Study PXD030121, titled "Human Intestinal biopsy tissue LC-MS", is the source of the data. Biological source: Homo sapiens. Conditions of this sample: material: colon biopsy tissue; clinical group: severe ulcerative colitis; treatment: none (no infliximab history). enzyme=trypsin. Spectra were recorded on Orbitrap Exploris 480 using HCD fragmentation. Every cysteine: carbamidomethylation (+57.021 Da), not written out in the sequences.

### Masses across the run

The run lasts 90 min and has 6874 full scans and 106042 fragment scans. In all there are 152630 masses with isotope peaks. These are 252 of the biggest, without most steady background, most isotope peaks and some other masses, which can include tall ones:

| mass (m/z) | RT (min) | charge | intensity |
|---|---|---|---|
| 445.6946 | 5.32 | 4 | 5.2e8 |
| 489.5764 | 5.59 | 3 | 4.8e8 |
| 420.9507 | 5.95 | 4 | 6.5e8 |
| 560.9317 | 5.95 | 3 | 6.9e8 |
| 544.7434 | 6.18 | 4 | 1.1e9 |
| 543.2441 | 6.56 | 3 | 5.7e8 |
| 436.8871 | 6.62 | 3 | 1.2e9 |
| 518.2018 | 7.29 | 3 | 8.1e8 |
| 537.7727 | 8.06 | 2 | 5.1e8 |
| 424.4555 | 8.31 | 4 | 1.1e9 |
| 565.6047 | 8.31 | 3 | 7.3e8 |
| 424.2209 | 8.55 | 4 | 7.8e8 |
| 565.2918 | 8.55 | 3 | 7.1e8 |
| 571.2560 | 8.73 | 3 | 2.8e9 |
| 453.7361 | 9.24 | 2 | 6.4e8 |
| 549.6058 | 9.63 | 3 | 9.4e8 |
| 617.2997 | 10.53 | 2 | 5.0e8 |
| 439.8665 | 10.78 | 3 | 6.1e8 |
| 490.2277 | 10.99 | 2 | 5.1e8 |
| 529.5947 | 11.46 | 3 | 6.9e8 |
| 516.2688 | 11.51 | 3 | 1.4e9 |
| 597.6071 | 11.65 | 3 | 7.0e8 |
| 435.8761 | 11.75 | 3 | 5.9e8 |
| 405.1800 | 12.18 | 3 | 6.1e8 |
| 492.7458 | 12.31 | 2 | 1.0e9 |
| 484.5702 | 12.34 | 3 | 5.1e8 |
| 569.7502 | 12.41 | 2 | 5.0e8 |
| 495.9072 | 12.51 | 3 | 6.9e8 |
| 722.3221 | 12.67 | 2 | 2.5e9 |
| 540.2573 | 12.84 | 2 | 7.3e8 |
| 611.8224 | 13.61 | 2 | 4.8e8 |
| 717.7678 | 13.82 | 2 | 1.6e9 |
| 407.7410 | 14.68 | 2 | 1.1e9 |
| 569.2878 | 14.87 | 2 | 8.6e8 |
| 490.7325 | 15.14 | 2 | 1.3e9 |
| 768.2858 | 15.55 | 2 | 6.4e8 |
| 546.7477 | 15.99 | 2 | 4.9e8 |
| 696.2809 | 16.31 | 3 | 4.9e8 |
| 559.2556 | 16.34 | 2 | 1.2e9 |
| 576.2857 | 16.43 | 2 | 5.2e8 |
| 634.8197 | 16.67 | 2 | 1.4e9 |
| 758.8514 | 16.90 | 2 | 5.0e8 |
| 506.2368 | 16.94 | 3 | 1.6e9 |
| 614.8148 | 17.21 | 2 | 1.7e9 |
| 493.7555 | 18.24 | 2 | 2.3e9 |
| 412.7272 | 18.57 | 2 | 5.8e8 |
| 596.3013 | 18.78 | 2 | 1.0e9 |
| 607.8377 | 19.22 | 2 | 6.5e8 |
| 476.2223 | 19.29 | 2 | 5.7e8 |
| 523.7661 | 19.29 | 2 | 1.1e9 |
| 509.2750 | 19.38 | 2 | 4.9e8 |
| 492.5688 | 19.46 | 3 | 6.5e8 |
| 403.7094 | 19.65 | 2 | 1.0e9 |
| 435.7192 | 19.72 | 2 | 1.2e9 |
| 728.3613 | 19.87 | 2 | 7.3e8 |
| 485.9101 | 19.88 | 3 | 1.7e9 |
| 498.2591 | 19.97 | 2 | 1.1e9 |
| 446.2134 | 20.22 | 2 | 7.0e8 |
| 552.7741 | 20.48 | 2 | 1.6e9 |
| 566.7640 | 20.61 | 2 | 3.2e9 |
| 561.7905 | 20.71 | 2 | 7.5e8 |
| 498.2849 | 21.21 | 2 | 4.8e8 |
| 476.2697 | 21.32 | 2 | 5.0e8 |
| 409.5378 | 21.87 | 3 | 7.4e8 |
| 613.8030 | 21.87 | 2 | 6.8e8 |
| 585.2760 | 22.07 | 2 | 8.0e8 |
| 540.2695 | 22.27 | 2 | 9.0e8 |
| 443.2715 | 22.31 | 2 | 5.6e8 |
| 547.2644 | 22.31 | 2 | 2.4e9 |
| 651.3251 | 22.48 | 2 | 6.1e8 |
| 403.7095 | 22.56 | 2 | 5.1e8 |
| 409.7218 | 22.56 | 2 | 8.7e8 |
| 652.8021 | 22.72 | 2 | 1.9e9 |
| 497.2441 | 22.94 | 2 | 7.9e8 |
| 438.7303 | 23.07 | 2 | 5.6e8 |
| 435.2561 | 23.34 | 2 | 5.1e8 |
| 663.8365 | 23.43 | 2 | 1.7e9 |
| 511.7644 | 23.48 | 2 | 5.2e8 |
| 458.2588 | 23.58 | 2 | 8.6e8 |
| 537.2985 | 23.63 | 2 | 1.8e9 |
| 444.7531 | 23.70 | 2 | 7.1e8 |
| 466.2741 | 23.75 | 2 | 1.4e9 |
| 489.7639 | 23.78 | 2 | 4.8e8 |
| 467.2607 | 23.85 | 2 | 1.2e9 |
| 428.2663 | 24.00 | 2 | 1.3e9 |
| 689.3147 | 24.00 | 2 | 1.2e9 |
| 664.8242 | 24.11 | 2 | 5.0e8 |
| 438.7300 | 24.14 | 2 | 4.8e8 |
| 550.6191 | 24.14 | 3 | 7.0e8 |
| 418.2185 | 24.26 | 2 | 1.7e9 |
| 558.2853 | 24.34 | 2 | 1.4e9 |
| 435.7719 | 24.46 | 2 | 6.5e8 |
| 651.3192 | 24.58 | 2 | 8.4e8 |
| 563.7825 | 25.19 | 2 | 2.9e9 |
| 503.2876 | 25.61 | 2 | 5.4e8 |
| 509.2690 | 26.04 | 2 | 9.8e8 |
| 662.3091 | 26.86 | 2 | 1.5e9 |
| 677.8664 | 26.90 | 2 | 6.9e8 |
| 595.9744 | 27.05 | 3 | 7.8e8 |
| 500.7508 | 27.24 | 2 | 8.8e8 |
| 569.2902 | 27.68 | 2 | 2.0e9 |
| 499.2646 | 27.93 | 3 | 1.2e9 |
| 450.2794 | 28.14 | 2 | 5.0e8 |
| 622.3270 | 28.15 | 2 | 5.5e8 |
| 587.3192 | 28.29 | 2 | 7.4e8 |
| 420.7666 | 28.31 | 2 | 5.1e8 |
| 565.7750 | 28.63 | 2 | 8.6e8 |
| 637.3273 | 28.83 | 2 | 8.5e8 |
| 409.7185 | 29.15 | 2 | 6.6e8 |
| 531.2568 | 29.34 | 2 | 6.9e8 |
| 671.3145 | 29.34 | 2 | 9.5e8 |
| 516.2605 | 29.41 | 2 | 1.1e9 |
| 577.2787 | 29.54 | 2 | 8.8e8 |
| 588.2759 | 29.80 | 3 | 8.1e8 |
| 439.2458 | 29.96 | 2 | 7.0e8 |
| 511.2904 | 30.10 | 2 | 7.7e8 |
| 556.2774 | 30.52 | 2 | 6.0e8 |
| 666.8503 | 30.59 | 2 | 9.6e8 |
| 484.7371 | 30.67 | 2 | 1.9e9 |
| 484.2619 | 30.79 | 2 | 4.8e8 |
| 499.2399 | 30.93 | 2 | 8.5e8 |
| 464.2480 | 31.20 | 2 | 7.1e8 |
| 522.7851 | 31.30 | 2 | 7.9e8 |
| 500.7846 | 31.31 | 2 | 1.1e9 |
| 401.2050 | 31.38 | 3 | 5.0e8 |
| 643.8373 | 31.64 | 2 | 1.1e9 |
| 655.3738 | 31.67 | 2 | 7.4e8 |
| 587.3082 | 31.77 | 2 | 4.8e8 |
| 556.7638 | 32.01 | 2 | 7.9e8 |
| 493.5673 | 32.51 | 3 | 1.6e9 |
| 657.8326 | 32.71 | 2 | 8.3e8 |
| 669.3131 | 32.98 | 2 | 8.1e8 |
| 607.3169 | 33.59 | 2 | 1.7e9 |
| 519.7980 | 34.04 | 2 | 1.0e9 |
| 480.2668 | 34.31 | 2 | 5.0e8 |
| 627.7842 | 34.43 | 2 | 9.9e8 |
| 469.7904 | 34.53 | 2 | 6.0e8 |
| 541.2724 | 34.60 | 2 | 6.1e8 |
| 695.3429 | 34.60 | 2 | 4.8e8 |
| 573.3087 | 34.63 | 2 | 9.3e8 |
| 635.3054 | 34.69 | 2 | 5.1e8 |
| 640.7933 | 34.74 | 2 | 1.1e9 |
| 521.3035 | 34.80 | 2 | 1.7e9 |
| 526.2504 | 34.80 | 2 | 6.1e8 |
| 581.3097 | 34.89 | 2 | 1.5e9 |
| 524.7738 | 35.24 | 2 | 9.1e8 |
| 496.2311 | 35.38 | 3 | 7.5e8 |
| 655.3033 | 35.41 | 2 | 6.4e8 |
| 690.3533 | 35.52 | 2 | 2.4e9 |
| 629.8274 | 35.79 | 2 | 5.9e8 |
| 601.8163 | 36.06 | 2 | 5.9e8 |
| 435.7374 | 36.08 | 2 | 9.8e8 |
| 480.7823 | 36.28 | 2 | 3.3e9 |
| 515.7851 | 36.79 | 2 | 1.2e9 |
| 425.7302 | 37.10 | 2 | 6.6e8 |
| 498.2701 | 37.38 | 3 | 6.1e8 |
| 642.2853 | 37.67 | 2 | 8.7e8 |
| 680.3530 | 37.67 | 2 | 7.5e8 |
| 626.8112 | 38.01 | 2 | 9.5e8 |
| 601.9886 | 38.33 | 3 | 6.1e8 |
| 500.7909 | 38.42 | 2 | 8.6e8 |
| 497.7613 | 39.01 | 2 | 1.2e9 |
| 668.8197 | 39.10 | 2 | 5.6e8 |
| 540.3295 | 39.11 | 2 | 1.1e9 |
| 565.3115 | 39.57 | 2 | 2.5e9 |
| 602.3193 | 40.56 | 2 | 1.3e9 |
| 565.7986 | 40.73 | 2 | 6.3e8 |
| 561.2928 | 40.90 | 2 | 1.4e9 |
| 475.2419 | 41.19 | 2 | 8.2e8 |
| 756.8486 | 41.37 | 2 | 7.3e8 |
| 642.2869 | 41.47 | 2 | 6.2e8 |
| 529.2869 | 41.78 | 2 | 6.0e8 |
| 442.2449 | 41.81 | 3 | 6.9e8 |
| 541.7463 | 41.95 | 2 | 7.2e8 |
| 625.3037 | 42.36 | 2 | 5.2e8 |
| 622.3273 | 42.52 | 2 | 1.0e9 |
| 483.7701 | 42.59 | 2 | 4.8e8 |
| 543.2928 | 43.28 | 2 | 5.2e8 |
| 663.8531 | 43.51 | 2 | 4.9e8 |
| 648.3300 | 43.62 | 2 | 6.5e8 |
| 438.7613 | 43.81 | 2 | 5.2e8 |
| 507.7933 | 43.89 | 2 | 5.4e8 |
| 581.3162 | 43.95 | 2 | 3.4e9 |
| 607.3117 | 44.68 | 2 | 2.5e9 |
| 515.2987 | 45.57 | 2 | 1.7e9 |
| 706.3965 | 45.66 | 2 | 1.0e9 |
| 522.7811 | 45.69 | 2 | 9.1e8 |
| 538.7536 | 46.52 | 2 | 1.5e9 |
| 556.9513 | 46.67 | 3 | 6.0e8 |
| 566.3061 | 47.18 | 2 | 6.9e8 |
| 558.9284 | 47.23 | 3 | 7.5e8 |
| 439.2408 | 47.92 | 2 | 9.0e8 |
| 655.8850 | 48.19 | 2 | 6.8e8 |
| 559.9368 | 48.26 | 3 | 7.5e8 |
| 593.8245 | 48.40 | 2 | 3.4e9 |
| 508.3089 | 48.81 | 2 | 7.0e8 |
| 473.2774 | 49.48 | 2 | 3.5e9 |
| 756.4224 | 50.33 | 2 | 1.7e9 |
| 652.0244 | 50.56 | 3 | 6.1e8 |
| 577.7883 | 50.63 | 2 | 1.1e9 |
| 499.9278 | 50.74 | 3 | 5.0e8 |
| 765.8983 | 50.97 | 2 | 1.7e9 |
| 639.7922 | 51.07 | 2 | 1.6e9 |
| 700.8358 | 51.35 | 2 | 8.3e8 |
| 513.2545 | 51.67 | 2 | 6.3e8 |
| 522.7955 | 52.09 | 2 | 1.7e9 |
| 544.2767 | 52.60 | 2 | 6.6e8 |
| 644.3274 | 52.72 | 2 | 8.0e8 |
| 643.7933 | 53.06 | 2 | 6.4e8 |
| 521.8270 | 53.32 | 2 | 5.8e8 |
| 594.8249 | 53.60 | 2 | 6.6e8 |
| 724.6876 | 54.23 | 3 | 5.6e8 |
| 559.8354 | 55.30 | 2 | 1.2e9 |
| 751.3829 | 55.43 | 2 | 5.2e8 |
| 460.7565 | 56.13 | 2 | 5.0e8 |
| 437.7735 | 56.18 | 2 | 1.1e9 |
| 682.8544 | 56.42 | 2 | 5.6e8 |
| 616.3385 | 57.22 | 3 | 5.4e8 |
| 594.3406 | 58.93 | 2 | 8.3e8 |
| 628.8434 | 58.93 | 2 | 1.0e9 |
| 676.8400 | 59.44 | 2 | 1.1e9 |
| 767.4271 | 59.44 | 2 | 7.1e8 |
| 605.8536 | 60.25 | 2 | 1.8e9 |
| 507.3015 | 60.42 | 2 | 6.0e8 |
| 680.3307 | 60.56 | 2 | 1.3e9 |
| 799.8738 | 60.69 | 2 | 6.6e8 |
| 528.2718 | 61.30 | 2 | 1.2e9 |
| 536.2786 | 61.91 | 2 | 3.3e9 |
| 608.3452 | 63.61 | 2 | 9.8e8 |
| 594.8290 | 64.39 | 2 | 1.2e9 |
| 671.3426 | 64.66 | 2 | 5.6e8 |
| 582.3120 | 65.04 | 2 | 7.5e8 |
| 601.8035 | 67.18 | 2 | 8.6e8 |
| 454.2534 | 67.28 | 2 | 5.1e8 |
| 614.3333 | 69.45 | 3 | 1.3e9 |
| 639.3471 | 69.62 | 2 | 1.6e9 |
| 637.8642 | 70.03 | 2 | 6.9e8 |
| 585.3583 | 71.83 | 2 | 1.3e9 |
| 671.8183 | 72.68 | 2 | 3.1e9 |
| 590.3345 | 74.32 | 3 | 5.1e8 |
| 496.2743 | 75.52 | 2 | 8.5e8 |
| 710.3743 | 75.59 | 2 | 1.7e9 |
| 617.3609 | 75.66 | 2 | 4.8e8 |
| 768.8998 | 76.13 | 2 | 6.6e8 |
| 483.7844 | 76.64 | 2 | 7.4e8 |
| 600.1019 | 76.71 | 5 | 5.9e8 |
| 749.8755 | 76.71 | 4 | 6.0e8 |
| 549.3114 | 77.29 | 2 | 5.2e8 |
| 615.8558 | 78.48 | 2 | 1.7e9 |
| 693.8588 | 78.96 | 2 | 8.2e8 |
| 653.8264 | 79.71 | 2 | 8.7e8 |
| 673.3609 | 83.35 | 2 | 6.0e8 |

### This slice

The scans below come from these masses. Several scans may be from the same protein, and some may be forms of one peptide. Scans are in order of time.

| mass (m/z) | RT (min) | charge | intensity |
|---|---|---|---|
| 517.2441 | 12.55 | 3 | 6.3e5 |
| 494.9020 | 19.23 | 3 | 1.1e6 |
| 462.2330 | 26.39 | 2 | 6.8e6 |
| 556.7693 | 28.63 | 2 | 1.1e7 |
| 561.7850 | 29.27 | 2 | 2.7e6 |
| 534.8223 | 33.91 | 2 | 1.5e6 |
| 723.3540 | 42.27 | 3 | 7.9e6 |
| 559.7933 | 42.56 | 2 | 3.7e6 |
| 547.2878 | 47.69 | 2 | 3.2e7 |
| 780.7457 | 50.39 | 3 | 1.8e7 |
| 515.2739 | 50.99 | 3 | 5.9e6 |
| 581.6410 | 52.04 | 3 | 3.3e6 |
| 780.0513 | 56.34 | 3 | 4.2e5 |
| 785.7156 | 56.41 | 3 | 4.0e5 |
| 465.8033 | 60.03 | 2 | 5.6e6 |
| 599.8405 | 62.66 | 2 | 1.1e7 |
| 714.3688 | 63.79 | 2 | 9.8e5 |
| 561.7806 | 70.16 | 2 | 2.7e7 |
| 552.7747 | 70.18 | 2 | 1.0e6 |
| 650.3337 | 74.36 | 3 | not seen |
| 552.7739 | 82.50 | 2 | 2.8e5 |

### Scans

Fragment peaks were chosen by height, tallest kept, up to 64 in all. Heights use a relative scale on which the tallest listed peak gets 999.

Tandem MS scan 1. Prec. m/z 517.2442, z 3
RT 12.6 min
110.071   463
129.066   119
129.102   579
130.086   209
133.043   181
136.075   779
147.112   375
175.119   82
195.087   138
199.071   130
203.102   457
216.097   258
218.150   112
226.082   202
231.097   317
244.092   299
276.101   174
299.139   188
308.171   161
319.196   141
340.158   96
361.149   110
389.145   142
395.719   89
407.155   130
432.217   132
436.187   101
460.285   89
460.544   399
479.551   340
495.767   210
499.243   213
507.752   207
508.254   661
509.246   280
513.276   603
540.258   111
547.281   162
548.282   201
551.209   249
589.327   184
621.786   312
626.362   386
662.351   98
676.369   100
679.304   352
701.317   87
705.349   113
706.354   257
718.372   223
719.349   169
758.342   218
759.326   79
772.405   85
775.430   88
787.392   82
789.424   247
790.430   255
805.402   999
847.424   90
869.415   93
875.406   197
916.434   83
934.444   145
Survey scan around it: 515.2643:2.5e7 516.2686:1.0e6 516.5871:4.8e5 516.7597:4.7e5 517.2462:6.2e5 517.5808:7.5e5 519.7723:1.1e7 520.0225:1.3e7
Assignment: LGHYTDAIKDCEK
Confidence: 0.99
Alternatives: none
Fragment matches:
147.112,y1
436.187,y3
551.209,y4
679.304,y5
340.158,y5^2+
432.217,y7^2+
540.258,y9^2+
621.786,y10^2+
460.544,y11^3+
479.551,y12^3+
308.171,b3
758.342,b7
129.102,y1-H2O
130.086,y1-NH3
110.071,imm(H)
133.043,imm(C(cam))
136.075,imm(Y)

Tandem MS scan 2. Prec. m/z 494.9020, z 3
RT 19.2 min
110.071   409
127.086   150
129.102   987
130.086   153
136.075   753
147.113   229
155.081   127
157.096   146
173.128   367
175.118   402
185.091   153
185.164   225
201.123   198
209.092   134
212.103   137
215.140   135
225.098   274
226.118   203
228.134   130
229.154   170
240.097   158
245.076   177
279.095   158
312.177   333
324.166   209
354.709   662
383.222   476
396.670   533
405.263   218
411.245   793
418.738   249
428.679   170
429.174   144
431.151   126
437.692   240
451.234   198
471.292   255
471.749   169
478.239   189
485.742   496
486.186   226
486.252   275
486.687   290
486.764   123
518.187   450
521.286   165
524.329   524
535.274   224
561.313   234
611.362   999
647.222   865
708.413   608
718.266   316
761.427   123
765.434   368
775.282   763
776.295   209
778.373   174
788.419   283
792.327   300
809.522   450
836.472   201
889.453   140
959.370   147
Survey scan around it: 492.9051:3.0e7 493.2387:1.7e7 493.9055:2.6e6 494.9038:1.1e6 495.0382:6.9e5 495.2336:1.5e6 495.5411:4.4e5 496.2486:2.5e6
Assignment: QEYDE[-18.0106]AGPSIVHR
Confidence: 0.35
Alternatives: QEYD[-18.0106]EAGPSIVHR (0.35); QE[-18.0106]YDEAGPSIVHR (0.20)
Too few site-determining ions to place the modification firmly.
Fragment matches (first sequence):
175.118,y1
312.177,y2
411.245,y3
524.329,y4
611.362,y5
708.413,y6
354.709,y6^2+
765.434,y7
383.222,y7^2+
836.472,y8
418.738,y8^2+
647.222,b5
718.266,b6
775.282,b7
959.370,b9
240.097,b2-H2O
518.187,b4-H2O
127.086,internal GP-CO
155.081,internal GP
157.096,internal PS-CO
173.128,internal SI-CO
185.091,internal PS
201.123,internal SI
226.118,internal AGP
279.095,internal YD
110.071,imm(H)
136.075,imm(Y)

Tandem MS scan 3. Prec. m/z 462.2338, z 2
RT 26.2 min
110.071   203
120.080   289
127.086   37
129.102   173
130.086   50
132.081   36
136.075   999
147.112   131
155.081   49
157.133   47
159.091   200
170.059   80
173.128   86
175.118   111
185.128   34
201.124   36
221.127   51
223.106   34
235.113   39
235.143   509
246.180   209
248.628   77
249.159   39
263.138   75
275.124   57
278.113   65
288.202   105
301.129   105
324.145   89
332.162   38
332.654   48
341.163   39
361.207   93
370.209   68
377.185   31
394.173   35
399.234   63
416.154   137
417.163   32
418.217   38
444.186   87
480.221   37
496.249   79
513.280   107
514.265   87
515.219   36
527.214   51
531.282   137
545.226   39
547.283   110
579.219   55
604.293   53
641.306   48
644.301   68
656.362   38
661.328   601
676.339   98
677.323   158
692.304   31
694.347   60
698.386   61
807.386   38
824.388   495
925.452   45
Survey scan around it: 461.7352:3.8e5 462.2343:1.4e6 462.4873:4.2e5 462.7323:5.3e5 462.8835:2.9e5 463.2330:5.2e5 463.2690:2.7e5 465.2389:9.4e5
Assignment: VYNWDVK
Confidence: 0.99
Alternatives: none
Fragment matches:
147.112,y1
246.180,y2
361.207,y3
547.283,y4
661.328,y5
824.388,y6
263.138,b2
377.185,b3
129.102,y1-H2O
130.086,y1-NH3
644.301,y5-NH3
235.143,a2
278.113,internal YN
301.129,internal NW
416.154,internal NWD
515.219,internal NWDV
579.219,internal YNWD
136.075,imm(Y)
159.091,imm(W)

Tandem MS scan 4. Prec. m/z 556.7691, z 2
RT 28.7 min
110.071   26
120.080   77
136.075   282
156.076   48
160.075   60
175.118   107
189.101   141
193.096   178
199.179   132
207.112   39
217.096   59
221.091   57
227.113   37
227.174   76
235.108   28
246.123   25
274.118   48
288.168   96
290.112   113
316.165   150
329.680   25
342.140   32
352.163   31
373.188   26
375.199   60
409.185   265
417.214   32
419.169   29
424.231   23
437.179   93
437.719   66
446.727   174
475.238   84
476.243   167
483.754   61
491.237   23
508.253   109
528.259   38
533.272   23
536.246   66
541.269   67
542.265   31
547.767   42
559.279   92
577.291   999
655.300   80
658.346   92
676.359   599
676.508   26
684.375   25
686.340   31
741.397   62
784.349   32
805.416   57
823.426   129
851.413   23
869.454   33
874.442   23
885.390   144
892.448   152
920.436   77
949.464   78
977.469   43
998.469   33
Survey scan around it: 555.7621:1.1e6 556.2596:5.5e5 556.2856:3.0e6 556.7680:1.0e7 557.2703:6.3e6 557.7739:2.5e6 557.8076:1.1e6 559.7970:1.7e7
Assignment: GYS[-18.0106]FVTTAER
Confidence: 0.90
Alternatives: none
Fragment matches:
175.118,y1
375.199,y3
476.243,y4
577.291,y5
676.359,y6
823.426,y7
892.448,y8
446.727,y8^2+
528.259,y9^2+
221.091,b2
290.112,b3
437.179,b4
536.246,b5
559.279,y5-H2O
658.346,y6-H2O
329.680,y6-H2O^2+
805.416,y7-H2O
874.442,y8-H2O
437.719,y8-H2O^2+
419.169,b4-H2O
193.096,a2
409.185,a4
508.253,a5
547.767,prec-H2O^2+
189.101,internal S[-18.0106]F-CO
217.096,internal S[-18.0106]F
316.165,internal S[-18.0106]FV
417.214,internal S[-18.0106]FVT
120.080,imm(F)
136.075,imm(Y)

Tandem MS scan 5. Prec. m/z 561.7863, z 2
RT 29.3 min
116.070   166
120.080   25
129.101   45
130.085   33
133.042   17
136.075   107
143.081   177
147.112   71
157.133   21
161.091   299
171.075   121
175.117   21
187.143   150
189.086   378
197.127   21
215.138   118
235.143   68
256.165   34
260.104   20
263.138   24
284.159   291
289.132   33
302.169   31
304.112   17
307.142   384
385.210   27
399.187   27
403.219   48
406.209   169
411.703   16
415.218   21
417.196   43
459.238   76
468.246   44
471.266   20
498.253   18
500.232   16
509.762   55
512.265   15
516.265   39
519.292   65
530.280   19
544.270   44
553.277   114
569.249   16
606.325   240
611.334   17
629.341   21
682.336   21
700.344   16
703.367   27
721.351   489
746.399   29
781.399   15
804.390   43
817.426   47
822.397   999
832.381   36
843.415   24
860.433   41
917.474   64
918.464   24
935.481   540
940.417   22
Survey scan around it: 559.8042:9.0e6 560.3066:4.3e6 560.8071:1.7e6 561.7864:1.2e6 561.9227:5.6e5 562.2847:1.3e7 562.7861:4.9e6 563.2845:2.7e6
Assignment: ITEWVSVCK isolated at M+1
Confidence: 0.25
Alternatives: VYNWDVK[+43.0058]R (0.15); something else (0.60)
Different peptides fit this precursor.
Fragment matches (first sequence):
147.112,y1
307.142,y2
406.209,y3
215.138,b2
129.101,y1-H2O
130.085,y1-NH3
289.132,y2-H2O
197.127,b2-H2O
187.143,a2
133.042,imm(C(cam))

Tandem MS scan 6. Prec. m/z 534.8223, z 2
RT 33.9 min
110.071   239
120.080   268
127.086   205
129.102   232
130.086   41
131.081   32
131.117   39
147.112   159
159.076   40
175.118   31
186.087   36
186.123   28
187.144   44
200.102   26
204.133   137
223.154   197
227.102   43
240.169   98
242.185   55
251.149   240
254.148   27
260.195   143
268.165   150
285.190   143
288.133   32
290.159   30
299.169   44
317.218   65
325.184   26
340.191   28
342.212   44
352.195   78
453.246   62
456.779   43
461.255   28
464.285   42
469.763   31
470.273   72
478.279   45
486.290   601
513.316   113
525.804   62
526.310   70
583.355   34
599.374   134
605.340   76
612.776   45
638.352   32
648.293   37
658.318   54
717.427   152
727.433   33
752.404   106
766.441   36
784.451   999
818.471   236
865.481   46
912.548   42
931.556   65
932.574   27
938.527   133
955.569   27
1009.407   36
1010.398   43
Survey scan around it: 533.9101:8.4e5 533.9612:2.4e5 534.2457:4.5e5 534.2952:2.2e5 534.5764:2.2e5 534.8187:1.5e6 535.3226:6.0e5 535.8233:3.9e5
Assignment: LK[+43.0058]GQIPEIK
Confidence: 0.55
Alternatives: [+43.0058]-LKGQIPEIK (0.30); something else (0.15)
Too few site-determining ions to place the modification firmly.
Fragment matches (first sequence):
147.112,y1
260.195,y2
486.290,y4
599.374,y5
727.433,y6
784.451,y7
478.279,y8^2+
285.190,b2
342.212,b3
470.273,b4
583.355,b5
129.102,y1-H2O
130.086,y1-NH3
242.185,y2-H2O
766.441,y7-H2O
938.527,y8-NH3
469.763,y8-NH3^2+
268.165,b2-NH3
325.184,b3-NH3
453.246,b4-NH3
526.310,prec-NH3^2+
186.087,internal GQ
227.102,internal PE
299.169,internal GQI

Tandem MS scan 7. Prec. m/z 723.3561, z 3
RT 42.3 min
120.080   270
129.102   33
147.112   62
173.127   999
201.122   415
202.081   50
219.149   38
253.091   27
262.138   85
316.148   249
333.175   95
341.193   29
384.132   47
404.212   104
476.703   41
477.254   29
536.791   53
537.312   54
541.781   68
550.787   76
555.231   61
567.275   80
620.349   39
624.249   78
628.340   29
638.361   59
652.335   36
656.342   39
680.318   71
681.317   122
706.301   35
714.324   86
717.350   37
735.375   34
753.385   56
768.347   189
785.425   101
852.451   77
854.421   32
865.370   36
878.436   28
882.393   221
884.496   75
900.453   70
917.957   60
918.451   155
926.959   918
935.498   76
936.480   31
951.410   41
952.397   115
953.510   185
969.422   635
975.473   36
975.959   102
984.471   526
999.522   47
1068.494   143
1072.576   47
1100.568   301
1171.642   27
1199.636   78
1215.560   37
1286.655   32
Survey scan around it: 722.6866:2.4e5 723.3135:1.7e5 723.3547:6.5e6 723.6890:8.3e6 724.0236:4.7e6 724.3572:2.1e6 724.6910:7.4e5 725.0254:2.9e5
Assignment: SLDPSRPVTFVSNSNYAADK
Confidence: 0.99
Alternatives: none
Fragment matches:
147.112,y1
262.138,y2
333.175,y3
404.212,y4
567.275,y5
681.317,y6
768.347,y7
882.393,y8
969.422,y9
1068.494,y10
1215.560,y11
878.436,y16^2+
926.959,y17^2+
984.471,y18^2+
201.122,b2
316.148,b3
753.385,b7
852.451,b8
477.254,b9^2+
1100.568,b10
550.787,b10^2+
1199.636,b11
918.451,b17^2+
129.102,y1-H2O
865.370,y8-NH3
951.410,y9-H2O
952.397,y9-NH3
476.703,y9-NH3^2+
917.957,y17-H2O^2+
975.473,y18-H2O^2+
975.959,y18-NH3^2+
735.375,b7-H2O
935.498,b9-H2O
936.480,b9-NH3
541.781,b10-H2O^2+
173.127,a2
1072.576,a10
1171.642,a11
717.350,prec-H2O^3+
202.081,internal SN
341.193,internal PSR
537.312,internal PSRPV
638.361,internal PSRPVT
120.080,imm(F)

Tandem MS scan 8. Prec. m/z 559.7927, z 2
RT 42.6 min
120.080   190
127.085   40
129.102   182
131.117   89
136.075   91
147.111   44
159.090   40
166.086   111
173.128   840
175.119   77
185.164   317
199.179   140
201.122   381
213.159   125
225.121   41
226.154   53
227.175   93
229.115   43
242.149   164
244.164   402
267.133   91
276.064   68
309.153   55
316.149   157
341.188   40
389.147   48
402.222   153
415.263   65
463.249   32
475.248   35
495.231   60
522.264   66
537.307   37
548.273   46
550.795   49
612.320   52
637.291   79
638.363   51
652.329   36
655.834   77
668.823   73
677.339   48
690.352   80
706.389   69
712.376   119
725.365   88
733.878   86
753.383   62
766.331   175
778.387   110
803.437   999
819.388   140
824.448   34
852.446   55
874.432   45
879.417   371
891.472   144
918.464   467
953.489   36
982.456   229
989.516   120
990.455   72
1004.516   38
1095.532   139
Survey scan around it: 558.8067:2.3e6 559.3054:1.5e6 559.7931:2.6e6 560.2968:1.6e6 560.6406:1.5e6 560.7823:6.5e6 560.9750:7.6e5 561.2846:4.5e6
Compared with scan 7, this peptide measures about 1049.48 Da lighter. Shared peaks include scan 7's b2, b3, b7 and b8. Moved by the same mass, divided by the ion's charge: scan 7's y11 to 166.086 (y1 here), y17^2+ to 402.222 (y7^2+ here).
Assignment: SLDPSRPVTF
Confidence: 0.99
Alternatives: none
Fragment matches:
166.086,y1
267.133,y2
463.249,y4
706.389,y6
803.437,y7
402.222,y7^2+
918.464,y8
201.122,b2
316.149,b3
753.383,b7
852.446,b8
173.128,a2
229.115,internal LD
537.307,internal PSRPV
120.080,imm(F)

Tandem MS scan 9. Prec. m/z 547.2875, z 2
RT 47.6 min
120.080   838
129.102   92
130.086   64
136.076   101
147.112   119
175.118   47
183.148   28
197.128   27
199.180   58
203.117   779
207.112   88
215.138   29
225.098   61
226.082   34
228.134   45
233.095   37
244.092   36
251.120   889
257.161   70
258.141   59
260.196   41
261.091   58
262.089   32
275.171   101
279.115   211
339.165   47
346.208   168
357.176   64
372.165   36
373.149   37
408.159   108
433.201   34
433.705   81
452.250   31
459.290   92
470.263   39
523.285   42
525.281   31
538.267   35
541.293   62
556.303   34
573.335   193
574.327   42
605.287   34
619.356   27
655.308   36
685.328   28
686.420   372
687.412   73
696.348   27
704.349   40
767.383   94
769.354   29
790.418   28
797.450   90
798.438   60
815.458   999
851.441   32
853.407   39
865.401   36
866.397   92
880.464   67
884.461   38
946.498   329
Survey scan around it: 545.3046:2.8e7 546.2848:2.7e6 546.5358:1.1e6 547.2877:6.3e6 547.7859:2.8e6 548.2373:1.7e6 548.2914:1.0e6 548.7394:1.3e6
Assignment: FMELNLAQK
Confidence: 0.99
Alternatives: none
Fragment matches:
147.112,y1
275.171,y2
346.208,y3
459.290,y4
573.335,y5
686.420,y6
815.458,y7
946.498,y8
279.115,b2
408.159,b3
129.102,y1-H2O
130.086,y1-NH3
257.161,y2-H2O
258.141,y2-NH3
556.303,y5-NH3
797.450,y7-H2O
798.438,y7-NH3
251.120,a2
228.134,internal LN
233.095,internal ME-CO
261.091,internal ME
339.165,internal ELN-H2O
357.176,internal ELN
470.263,internal ELNL
120.080,imm(F)

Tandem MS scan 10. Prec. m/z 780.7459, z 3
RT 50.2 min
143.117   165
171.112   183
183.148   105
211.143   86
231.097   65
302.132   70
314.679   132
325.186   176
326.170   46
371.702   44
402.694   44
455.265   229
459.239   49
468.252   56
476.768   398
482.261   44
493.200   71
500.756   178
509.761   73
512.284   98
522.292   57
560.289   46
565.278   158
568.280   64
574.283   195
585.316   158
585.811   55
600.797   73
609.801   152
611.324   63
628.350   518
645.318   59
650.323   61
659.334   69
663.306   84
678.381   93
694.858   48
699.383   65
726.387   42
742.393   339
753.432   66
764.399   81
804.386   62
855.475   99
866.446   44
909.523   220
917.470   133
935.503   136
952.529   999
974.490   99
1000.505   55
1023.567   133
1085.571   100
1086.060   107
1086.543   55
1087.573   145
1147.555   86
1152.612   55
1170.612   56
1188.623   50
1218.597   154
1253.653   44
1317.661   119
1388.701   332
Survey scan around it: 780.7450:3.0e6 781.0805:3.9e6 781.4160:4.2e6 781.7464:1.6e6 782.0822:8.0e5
Assignment: VAPEEHPTLLTEAPLNPK[+43.0058]ANR
Confidence: 0.90
Alternatives: none
Fragment matches:
628.350,y5
314.679,y5^2+
742.393,y6
371.702,y6^2+
855.475,y7
952.529,y8
476.768,y8^2+
1023.567,y9
512.284,y9^2+
1152.612,y10
1253.653,y11
1085.571,y19^2+
171.112,b2
663.306,b6
974.490,b9
1087.573,b10
1188.623,b11
1317.661,b12
659.334,b12^2+
1388.701,b13
694.858,b13^2+
611.324,y5-NH3
935.503,y8-NH3
468.252,y8-NH3^2+
1170.612,b11-H2O
585.811,b11-H2O^2+
650.323,b12-H2O^2+
143.117,a2
183.148,internal PL-CO
211.143,internal PL
231.097,internal TE
302.132,internal TEA
325.186,internal PLN
493.200,internal PEEH

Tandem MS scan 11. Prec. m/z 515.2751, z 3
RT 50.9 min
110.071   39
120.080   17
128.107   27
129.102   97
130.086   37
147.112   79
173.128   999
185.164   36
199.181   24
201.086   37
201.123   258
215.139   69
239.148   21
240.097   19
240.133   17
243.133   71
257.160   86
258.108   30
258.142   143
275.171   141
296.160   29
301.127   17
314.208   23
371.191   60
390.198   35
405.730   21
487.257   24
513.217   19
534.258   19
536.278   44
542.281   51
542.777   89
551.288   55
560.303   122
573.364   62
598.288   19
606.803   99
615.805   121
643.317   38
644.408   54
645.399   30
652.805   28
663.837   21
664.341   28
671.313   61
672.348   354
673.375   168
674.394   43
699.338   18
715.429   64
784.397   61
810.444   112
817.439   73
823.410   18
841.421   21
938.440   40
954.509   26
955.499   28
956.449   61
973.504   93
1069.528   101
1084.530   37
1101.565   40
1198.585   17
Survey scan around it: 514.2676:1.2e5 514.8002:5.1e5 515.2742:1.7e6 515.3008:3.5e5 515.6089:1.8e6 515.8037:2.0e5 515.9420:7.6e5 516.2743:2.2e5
Assignment: SLLEQYHLGLDQK
Confidence: 0.99
Alternatives: none
Fragment matches:
147.112,y1
275.171,y2
390.198,y3
560.303,y5
810.444,y7
405.730,y7^2+
973.504,y8
487.257,y8^2+
1101.565,y9
551.288,y9^2+
615.805,y10^2+
672.348,y11^2+
201.123,b2
314.208,b3
129.102,y1-H2O
130.086,y1-NH3
257.160,y2-H2O
258.142,y2-NH3
955.499,y8-H2O
1084.530,y9-NH3
542.281,y9-H2O^2+
542.777,y9-NH3^2+
606.803,y10-H2O^2+
663.837,y11-NH3^2+
173.128,a2
215.139,internal LE-CO
240.097,internal EQ-H2O
243.133,internal LE
258.108,internal EQ
301.127,internal YH
371.191,internal LEQ
534.258,internal LEQY
110.071,imm(H)
664.341,y11-NH3^2+ iso1

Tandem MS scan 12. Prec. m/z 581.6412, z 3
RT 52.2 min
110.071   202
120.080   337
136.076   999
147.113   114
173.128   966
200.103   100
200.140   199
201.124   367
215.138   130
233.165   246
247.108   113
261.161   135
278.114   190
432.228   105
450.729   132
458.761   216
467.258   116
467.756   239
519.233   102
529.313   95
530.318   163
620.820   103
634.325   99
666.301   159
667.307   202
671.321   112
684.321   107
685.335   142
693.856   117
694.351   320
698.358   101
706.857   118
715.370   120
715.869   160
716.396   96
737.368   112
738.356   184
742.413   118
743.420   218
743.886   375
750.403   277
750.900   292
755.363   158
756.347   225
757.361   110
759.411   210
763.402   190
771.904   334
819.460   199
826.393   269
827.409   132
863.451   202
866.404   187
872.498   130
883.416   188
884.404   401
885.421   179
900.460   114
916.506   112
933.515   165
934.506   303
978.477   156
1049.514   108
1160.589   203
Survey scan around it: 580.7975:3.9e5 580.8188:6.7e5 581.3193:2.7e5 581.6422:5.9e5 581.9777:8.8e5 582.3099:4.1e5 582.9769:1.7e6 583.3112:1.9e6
Assignment: SLLEQYHLGLDQK[+43.0058]R
Confidence: 0.40
Alternatives: something else (0.60)
Fragment matches:
759.411,y6
872.498,y7
715.370,y11^2+
771.904,y12^2+
201.124,b2
706.857,y11-NH3^2+
763.402,y12-NH3^2+
173.128,a2
110.071,imm(H)
136.076,imm(Y)
715.869,y11^2+ iso1

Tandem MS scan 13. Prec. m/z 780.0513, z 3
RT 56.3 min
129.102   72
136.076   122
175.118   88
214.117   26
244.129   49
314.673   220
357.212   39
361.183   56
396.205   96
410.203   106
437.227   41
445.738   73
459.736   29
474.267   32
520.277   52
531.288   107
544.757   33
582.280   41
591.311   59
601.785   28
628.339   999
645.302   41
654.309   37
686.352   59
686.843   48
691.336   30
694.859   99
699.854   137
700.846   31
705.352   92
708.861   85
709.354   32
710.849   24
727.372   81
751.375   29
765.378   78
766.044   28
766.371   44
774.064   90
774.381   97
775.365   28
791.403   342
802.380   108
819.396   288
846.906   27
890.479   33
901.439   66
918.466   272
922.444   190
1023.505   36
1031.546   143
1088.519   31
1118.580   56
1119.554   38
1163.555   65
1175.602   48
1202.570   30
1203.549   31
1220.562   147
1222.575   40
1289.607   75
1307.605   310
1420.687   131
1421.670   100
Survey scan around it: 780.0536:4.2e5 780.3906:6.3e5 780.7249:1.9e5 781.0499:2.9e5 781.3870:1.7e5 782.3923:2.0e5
Assignment: KDLYANNVLSGGT[-18.0106]TMYPGIADR
Confidence: 0.70
Alternatives: KDLYANNVLSGGTT[-18.0106]MYPGIADR (0.20)
Too few site-determining ions to place the modification firmly.
Fragment matches (first sequence):
175.118,y1
361.183,y3
474.267,y4
531.288,y5
628.339,y6
314.673,y6^2+
791.403,y7
396.205,y7^2+
922.444,y8
1023.505,y9
1163.555,y11
582.280,y11^2+
1220.562,y12
1307.605,y13
654.309,y13^2+
1420.687,y14
710.849,y14^2+
244.129,b2
357.212,b3
520.277,b4
591.311,b5
705.352,b6
819.396,b7
410.203,b7^2+
918.466,b8
459.736,b8^2+
1031.546,b9
1118.580,b10
1175.602,b11
708.861,b14^2+
774.381,b15^2+
1088.519,y10-H2O
544.757,y10-H2O^2+
1202.570,y12-H2O
1203.549,y12-NH3
601.785,y12-H2O^2+
1289.607,y13-H2O
645.302,y13-H2O^2+
751.375,y15-H2O^2+
802.380,b7-NH3
901.439,b8-NH3
699.854,b14-H2O^2+
765.378,b15-H2O^2+
846.906,b16-H2O^2+
214.117,internal NV
136.076,imm(Y)

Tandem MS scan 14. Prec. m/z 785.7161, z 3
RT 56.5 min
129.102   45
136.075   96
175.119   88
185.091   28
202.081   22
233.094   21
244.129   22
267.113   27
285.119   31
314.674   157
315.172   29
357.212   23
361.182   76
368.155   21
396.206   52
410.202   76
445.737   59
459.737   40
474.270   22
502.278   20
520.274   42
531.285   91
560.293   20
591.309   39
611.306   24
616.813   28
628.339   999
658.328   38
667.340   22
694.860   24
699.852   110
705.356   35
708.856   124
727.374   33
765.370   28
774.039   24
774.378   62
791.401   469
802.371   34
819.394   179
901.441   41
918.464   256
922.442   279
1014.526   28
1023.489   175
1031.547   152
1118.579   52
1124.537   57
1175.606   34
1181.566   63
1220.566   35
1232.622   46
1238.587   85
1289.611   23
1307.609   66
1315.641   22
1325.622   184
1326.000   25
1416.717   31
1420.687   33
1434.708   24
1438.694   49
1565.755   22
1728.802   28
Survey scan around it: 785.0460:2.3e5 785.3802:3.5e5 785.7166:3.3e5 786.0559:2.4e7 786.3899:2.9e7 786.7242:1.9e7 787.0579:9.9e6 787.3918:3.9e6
Assignment: not identified

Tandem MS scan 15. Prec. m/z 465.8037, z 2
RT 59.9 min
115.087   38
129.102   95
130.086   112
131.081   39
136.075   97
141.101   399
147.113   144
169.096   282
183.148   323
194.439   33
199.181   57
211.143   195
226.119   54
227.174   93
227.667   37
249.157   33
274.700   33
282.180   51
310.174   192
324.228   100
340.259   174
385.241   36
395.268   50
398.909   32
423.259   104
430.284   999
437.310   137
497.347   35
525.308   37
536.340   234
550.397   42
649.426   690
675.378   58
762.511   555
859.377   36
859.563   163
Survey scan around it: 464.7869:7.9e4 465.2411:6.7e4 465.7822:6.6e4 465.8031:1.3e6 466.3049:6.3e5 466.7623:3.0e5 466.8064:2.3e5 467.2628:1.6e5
Assignment: LPALLIYK
Confidence: 0.99
Alternatives: none
Fragment matches:
147.113,y1
310.174,y2
423.259,y3
536.340,y4
649.426,y5
211.143,b2
282.180,b3
395.268,b4
129.102,y1-H2O
130.086,y1-NH3
183.148,a2
340.259,internal LLI
136.075,imm(Y)

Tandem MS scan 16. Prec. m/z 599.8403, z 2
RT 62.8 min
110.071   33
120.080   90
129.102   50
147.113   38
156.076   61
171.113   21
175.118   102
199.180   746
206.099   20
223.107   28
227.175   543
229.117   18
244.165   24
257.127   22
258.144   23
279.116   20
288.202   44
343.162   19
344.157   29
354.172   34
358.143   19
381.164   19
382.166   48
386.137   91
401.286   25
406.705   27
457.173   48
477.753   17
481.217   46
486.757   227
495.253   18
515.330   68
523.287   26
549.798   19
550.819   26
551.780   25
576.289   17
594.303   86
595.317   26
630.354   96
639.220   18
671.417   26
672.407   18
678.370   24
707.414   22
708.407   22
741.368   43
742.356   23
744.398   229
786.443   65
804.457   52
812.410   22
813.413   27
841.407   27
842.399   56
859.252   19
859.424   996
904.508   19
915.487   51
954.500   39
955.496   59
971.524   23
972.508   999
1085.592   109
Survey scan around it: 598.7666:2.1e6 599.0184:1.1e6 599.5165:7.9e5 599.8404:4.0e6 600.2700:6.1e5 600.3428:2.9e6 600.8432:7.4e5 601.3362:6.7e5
Assignment: no reliable match

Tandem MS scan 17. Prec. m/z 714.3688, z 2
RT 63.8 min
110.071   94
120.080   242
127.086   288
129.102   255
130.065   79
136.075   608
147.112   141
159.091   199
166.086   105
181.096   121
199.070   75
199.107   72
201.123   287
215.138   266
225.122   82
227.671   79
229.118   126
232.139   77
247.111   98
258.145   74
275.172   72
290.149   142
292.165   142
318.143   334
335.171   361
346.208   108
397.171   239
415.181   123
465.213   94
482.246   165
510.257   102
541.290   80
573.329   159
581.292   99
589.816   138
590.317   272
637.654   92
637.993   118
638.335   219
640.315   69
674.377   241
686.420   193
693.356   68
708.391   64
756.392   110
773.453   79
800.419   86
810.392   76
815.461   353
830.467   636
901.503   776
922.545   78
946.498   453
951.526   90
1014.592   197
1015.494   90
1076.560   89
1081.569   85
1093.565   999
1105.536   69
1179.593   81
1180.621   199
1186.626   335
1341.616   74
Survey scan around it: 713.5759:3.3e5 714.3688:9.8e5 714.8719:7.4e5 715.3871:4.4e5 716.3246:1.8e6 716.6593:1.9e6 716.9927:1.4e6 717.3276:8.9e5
Compared with scan 9, the neutral mass is about 334.16 Da heavier. Shared peaks include scan 9's y1, y2, y3, y5, y6, y7 and y8.
Assignment: YK[+43.0058]FMELNLAQK
Confidence: 0.90
Alternatives: none
Fragment matches:
147.112,y1
275.172,y2
346.208,y3
573.329,y5
686.420,y6
815.461,y7
946.498,y8
1093.565,y9
335.171,b2
482.246,b3
129.102,y1-H2O
258.145,y2-NH3
318.143,b2-NH3
465.213,b3-NH3
120.080,imm(F)
136.075,imm(Y)

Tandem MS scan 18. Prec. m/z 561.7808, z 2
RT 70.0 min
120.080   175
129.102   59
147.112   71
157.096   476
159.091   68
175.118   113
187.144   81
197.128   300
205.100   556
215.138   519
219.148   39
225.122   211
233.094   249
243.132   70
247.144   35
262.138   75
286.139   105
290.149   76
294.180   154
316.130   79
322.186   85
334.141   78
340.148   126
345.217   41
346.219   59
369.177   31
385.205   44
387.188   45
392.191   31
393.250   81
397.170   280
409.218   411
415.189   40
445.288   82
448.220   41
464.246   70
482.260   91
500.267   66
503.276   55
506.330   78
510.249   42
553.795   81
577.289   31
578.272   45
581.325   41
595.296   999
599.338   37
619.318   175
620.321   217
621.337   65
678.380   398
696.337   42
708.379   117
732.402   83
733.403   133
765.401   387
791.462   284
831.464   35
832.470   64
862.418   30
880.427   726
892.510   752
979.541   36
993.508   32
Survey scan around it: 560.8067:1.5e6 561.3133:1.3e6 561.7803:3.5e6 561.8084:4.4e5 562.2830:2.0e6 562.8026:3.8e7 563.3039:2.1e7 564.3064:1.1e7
Assignment: ELDGLWSFR
Confidence: 0.99
Alternatives: none
Fragment matches:
175.118,y1
322.186,y2
409.218,y3
595.296,y4
708.379,y5
765.401,y6
880.427,y7
993.508,y8
243.132,b2
392.191,y3-NH3
577.289,y4-H2O
578.272,y4-NH3
862.418,y7-H2O
225.122,b2-H2O
340.148,b3-H2O
397.170,b4-H2O
510.249,b5-H2O
696.337,b6-H2O
215.138,a2
286.139,internal LDG
120.080,imm(F)
159.091,imm(W)
Probably mixed in: AAFVLPEFAR (2+, m/z 560.81): b3 290.149, y5 619.318, y6 732.402, y7 831.464

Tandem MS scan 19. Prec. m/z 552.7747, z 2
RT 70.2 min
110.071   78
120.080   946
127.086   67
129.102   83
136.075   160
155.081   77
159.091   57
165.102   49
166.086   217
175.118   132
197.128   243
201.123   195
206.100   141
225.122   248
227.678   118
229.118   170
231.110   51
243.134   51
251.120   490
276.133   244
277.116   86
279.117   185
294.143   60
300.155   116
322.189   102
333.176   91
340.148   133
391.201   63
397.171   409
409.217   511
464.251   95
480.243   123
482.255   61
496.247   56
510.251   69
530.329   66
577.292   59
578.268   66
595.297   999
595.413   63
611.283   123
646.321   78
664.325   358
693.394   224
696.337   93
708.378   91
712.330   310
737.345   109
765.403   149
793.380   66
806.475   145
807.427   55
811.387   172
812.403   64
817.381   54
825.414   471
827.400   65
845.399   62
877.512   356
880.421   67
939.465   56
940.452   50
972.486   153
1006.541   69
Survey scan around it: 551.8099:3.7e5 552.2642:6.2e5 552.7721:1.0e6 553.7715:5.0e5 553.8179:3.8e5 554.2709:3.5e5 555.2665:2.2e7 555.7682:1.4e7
Compared with scan 18, this peptide measures about 18.01 Da lighter. The peaks in common include scan 18's y1, y2, y3, y4, y5, y6 and y7. Moved by the same mass: that scan's b2 to 225.122.
Assignment: [-18.0106]-ELDGLWSFR
Confidence: 0.75
Alternatives: something else (0.25)
Fragment matches:
175.118,y1
322.189,y2
409.217,y3
595.297,y4
708.378,y5
765.403,y6
880.421,y7
225.122,b2
340.148,b3
397.171,b4
510.251,b5
696.337,b6
391.201,y3-H2O
577.292,y4-H2O
578.268,y4-NH3
197.128,a2
482.255,a5
201.123,internal LD-CO
229.118,internal LD
120.080,imm(F)
159.091,imm(W)

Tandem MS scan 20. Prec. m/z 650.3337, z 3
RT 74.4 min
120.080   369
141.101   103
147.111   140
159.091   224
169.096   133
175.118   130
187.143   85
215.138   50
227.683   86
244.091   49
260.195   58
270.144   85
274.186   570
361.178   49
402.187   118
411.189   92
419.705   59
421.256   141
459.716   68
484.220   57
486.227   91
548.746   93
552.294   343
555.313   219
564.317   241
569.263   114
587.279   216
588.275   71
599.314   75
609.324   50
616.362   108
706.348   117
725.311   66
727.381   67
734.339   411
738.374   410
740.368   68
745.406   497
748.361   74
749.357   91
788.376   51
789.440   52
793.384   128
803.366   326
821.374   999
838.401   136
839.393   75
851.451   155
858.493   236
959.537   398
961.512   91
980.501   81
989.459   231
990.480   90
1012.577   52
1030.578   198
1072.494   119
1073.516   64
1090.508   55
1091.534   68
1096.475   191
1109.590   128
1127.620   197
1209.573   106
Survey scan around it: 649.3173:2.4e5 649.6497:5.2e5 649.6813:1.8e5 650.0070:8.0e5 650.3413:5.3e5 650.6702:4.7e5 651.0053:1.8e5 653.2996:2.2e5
Assignment: none found

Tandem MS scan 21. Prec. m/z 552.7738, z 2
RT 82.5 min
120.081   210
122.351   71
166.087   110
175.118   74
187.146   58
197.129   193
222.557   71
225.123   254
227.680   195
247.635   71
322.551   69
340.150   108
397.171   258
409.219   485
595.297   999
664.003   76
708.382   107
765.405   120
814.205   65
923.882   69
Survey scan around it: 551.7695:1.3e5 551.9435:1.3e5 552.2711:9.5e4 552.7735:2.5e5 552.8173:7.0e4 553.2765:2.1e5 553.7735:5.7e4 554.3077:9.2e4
Against scan 18, the neutral mass is about 18.01 Da lighter. Recurring here: scan 18's y1, y3, y4, y5 and y6. Shifted by that mass: scan 18's b2 to 225.123.
Assignment: [-18.0106]-ELDGLWSFR
Confidence: 0.75
Alternatives: something else (0.25)
Fragment matches:
175.118,y1
409.219,y3
595.297,y4
708.382,y5
765.405,y6
225.123,b2
340.150,b3
397.171,b4
197.129,a2
120.081,imm(F)

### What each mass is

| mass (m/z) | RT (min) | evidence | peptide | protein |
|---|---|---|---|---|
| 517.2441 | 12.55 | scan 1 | LGHYTDAIKDCEK | SGTB |
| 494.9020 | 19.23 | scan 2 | QEYDE[-18.0106]AGPSIVHR (site uncertain) | ACTC1 (or a close relative) |
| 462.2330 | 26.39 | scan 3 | VYNWDVK | VBP1 |
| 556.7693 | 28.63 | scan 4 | GYS[-18.0106]FVTTAER | ACTC1 (or a close relative) |
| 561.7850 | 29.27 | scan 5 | ITEWVSVCK isolated at M+1 (only a guess) | - |
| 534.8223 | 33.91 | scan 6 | LK[+43.0058]GQIPEIK (site uncertain) | VBP1 |
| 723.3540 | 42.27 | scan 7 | SLDPSRPVTFVSNSNYAADK | GUSB |
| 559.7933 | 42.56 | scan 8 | SLDPSRPVTF | GUSB |
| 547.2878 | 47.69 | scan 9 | FMELNLAQK | VBP1 |
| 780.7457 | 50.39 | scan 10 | VAPEEHPTLLTEAPLNPK[+43.0058]ANR | ACTC1 (or a close relative) |
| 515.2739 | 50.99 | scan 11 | SLLEQYHLGLDQK | GUSB |
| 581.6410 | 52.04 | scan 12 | SLLEQYHLGLDQK[+43.0058]R (only a guess) | GUSB, if the peptide is right |
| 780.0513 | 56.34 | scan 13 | KDLYANNVLSGGT[-18.0106]TMYPGIADR (site uncertain) | ACTC1 (or a close relative) |
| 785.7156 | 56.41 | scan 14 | unassigned | - |
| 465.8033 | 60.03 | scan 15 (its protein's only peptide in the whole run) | LPALLIYK | PDCL (rests on one peptide) |
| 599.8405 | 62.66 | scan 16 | unassigned | - |
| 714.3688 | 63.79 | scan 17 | YK[+43.0058]FMELNLAQK | VBP1 |
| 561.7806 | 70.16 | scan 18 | ELDGLWSFR | GUSB |
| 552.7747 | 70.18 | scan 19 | [-18.0106]-ELDGLWSFR (uncertain) | GUSB, if the peptide is right |
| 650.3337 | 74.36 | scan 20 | unassigned | - |
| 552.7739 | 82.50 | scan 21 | [-18.0106]-ELDGLWSFR (uncertain) | GUSB, if the peptide is right |

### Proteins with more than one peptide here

- Scans 2, 4, 10 and 13: 4 peptides of Actin, alpha cardiac muscle 1 (ACTC1, P68032). These scans cover residues 98-118, 199-208, 293-314 and 362-374 of its 377 residues. Each could also come from a close relative.
- Scans 3, 6, 9 and 17: 4 peptides of Prefoldin subunit 3 (VBP1, P61758). These scans cover residues 60-70, 74-82 and 179-185 of its 197 residues.
- Scans 7, 8, 11 and 18: 4 peptides of Beta-glucuronidase (GUSB, P08236). These scans cover residues 40-48, 472-491 and 564-576 of its 651 residues. Scans 12, 19 and 21 may belong here too.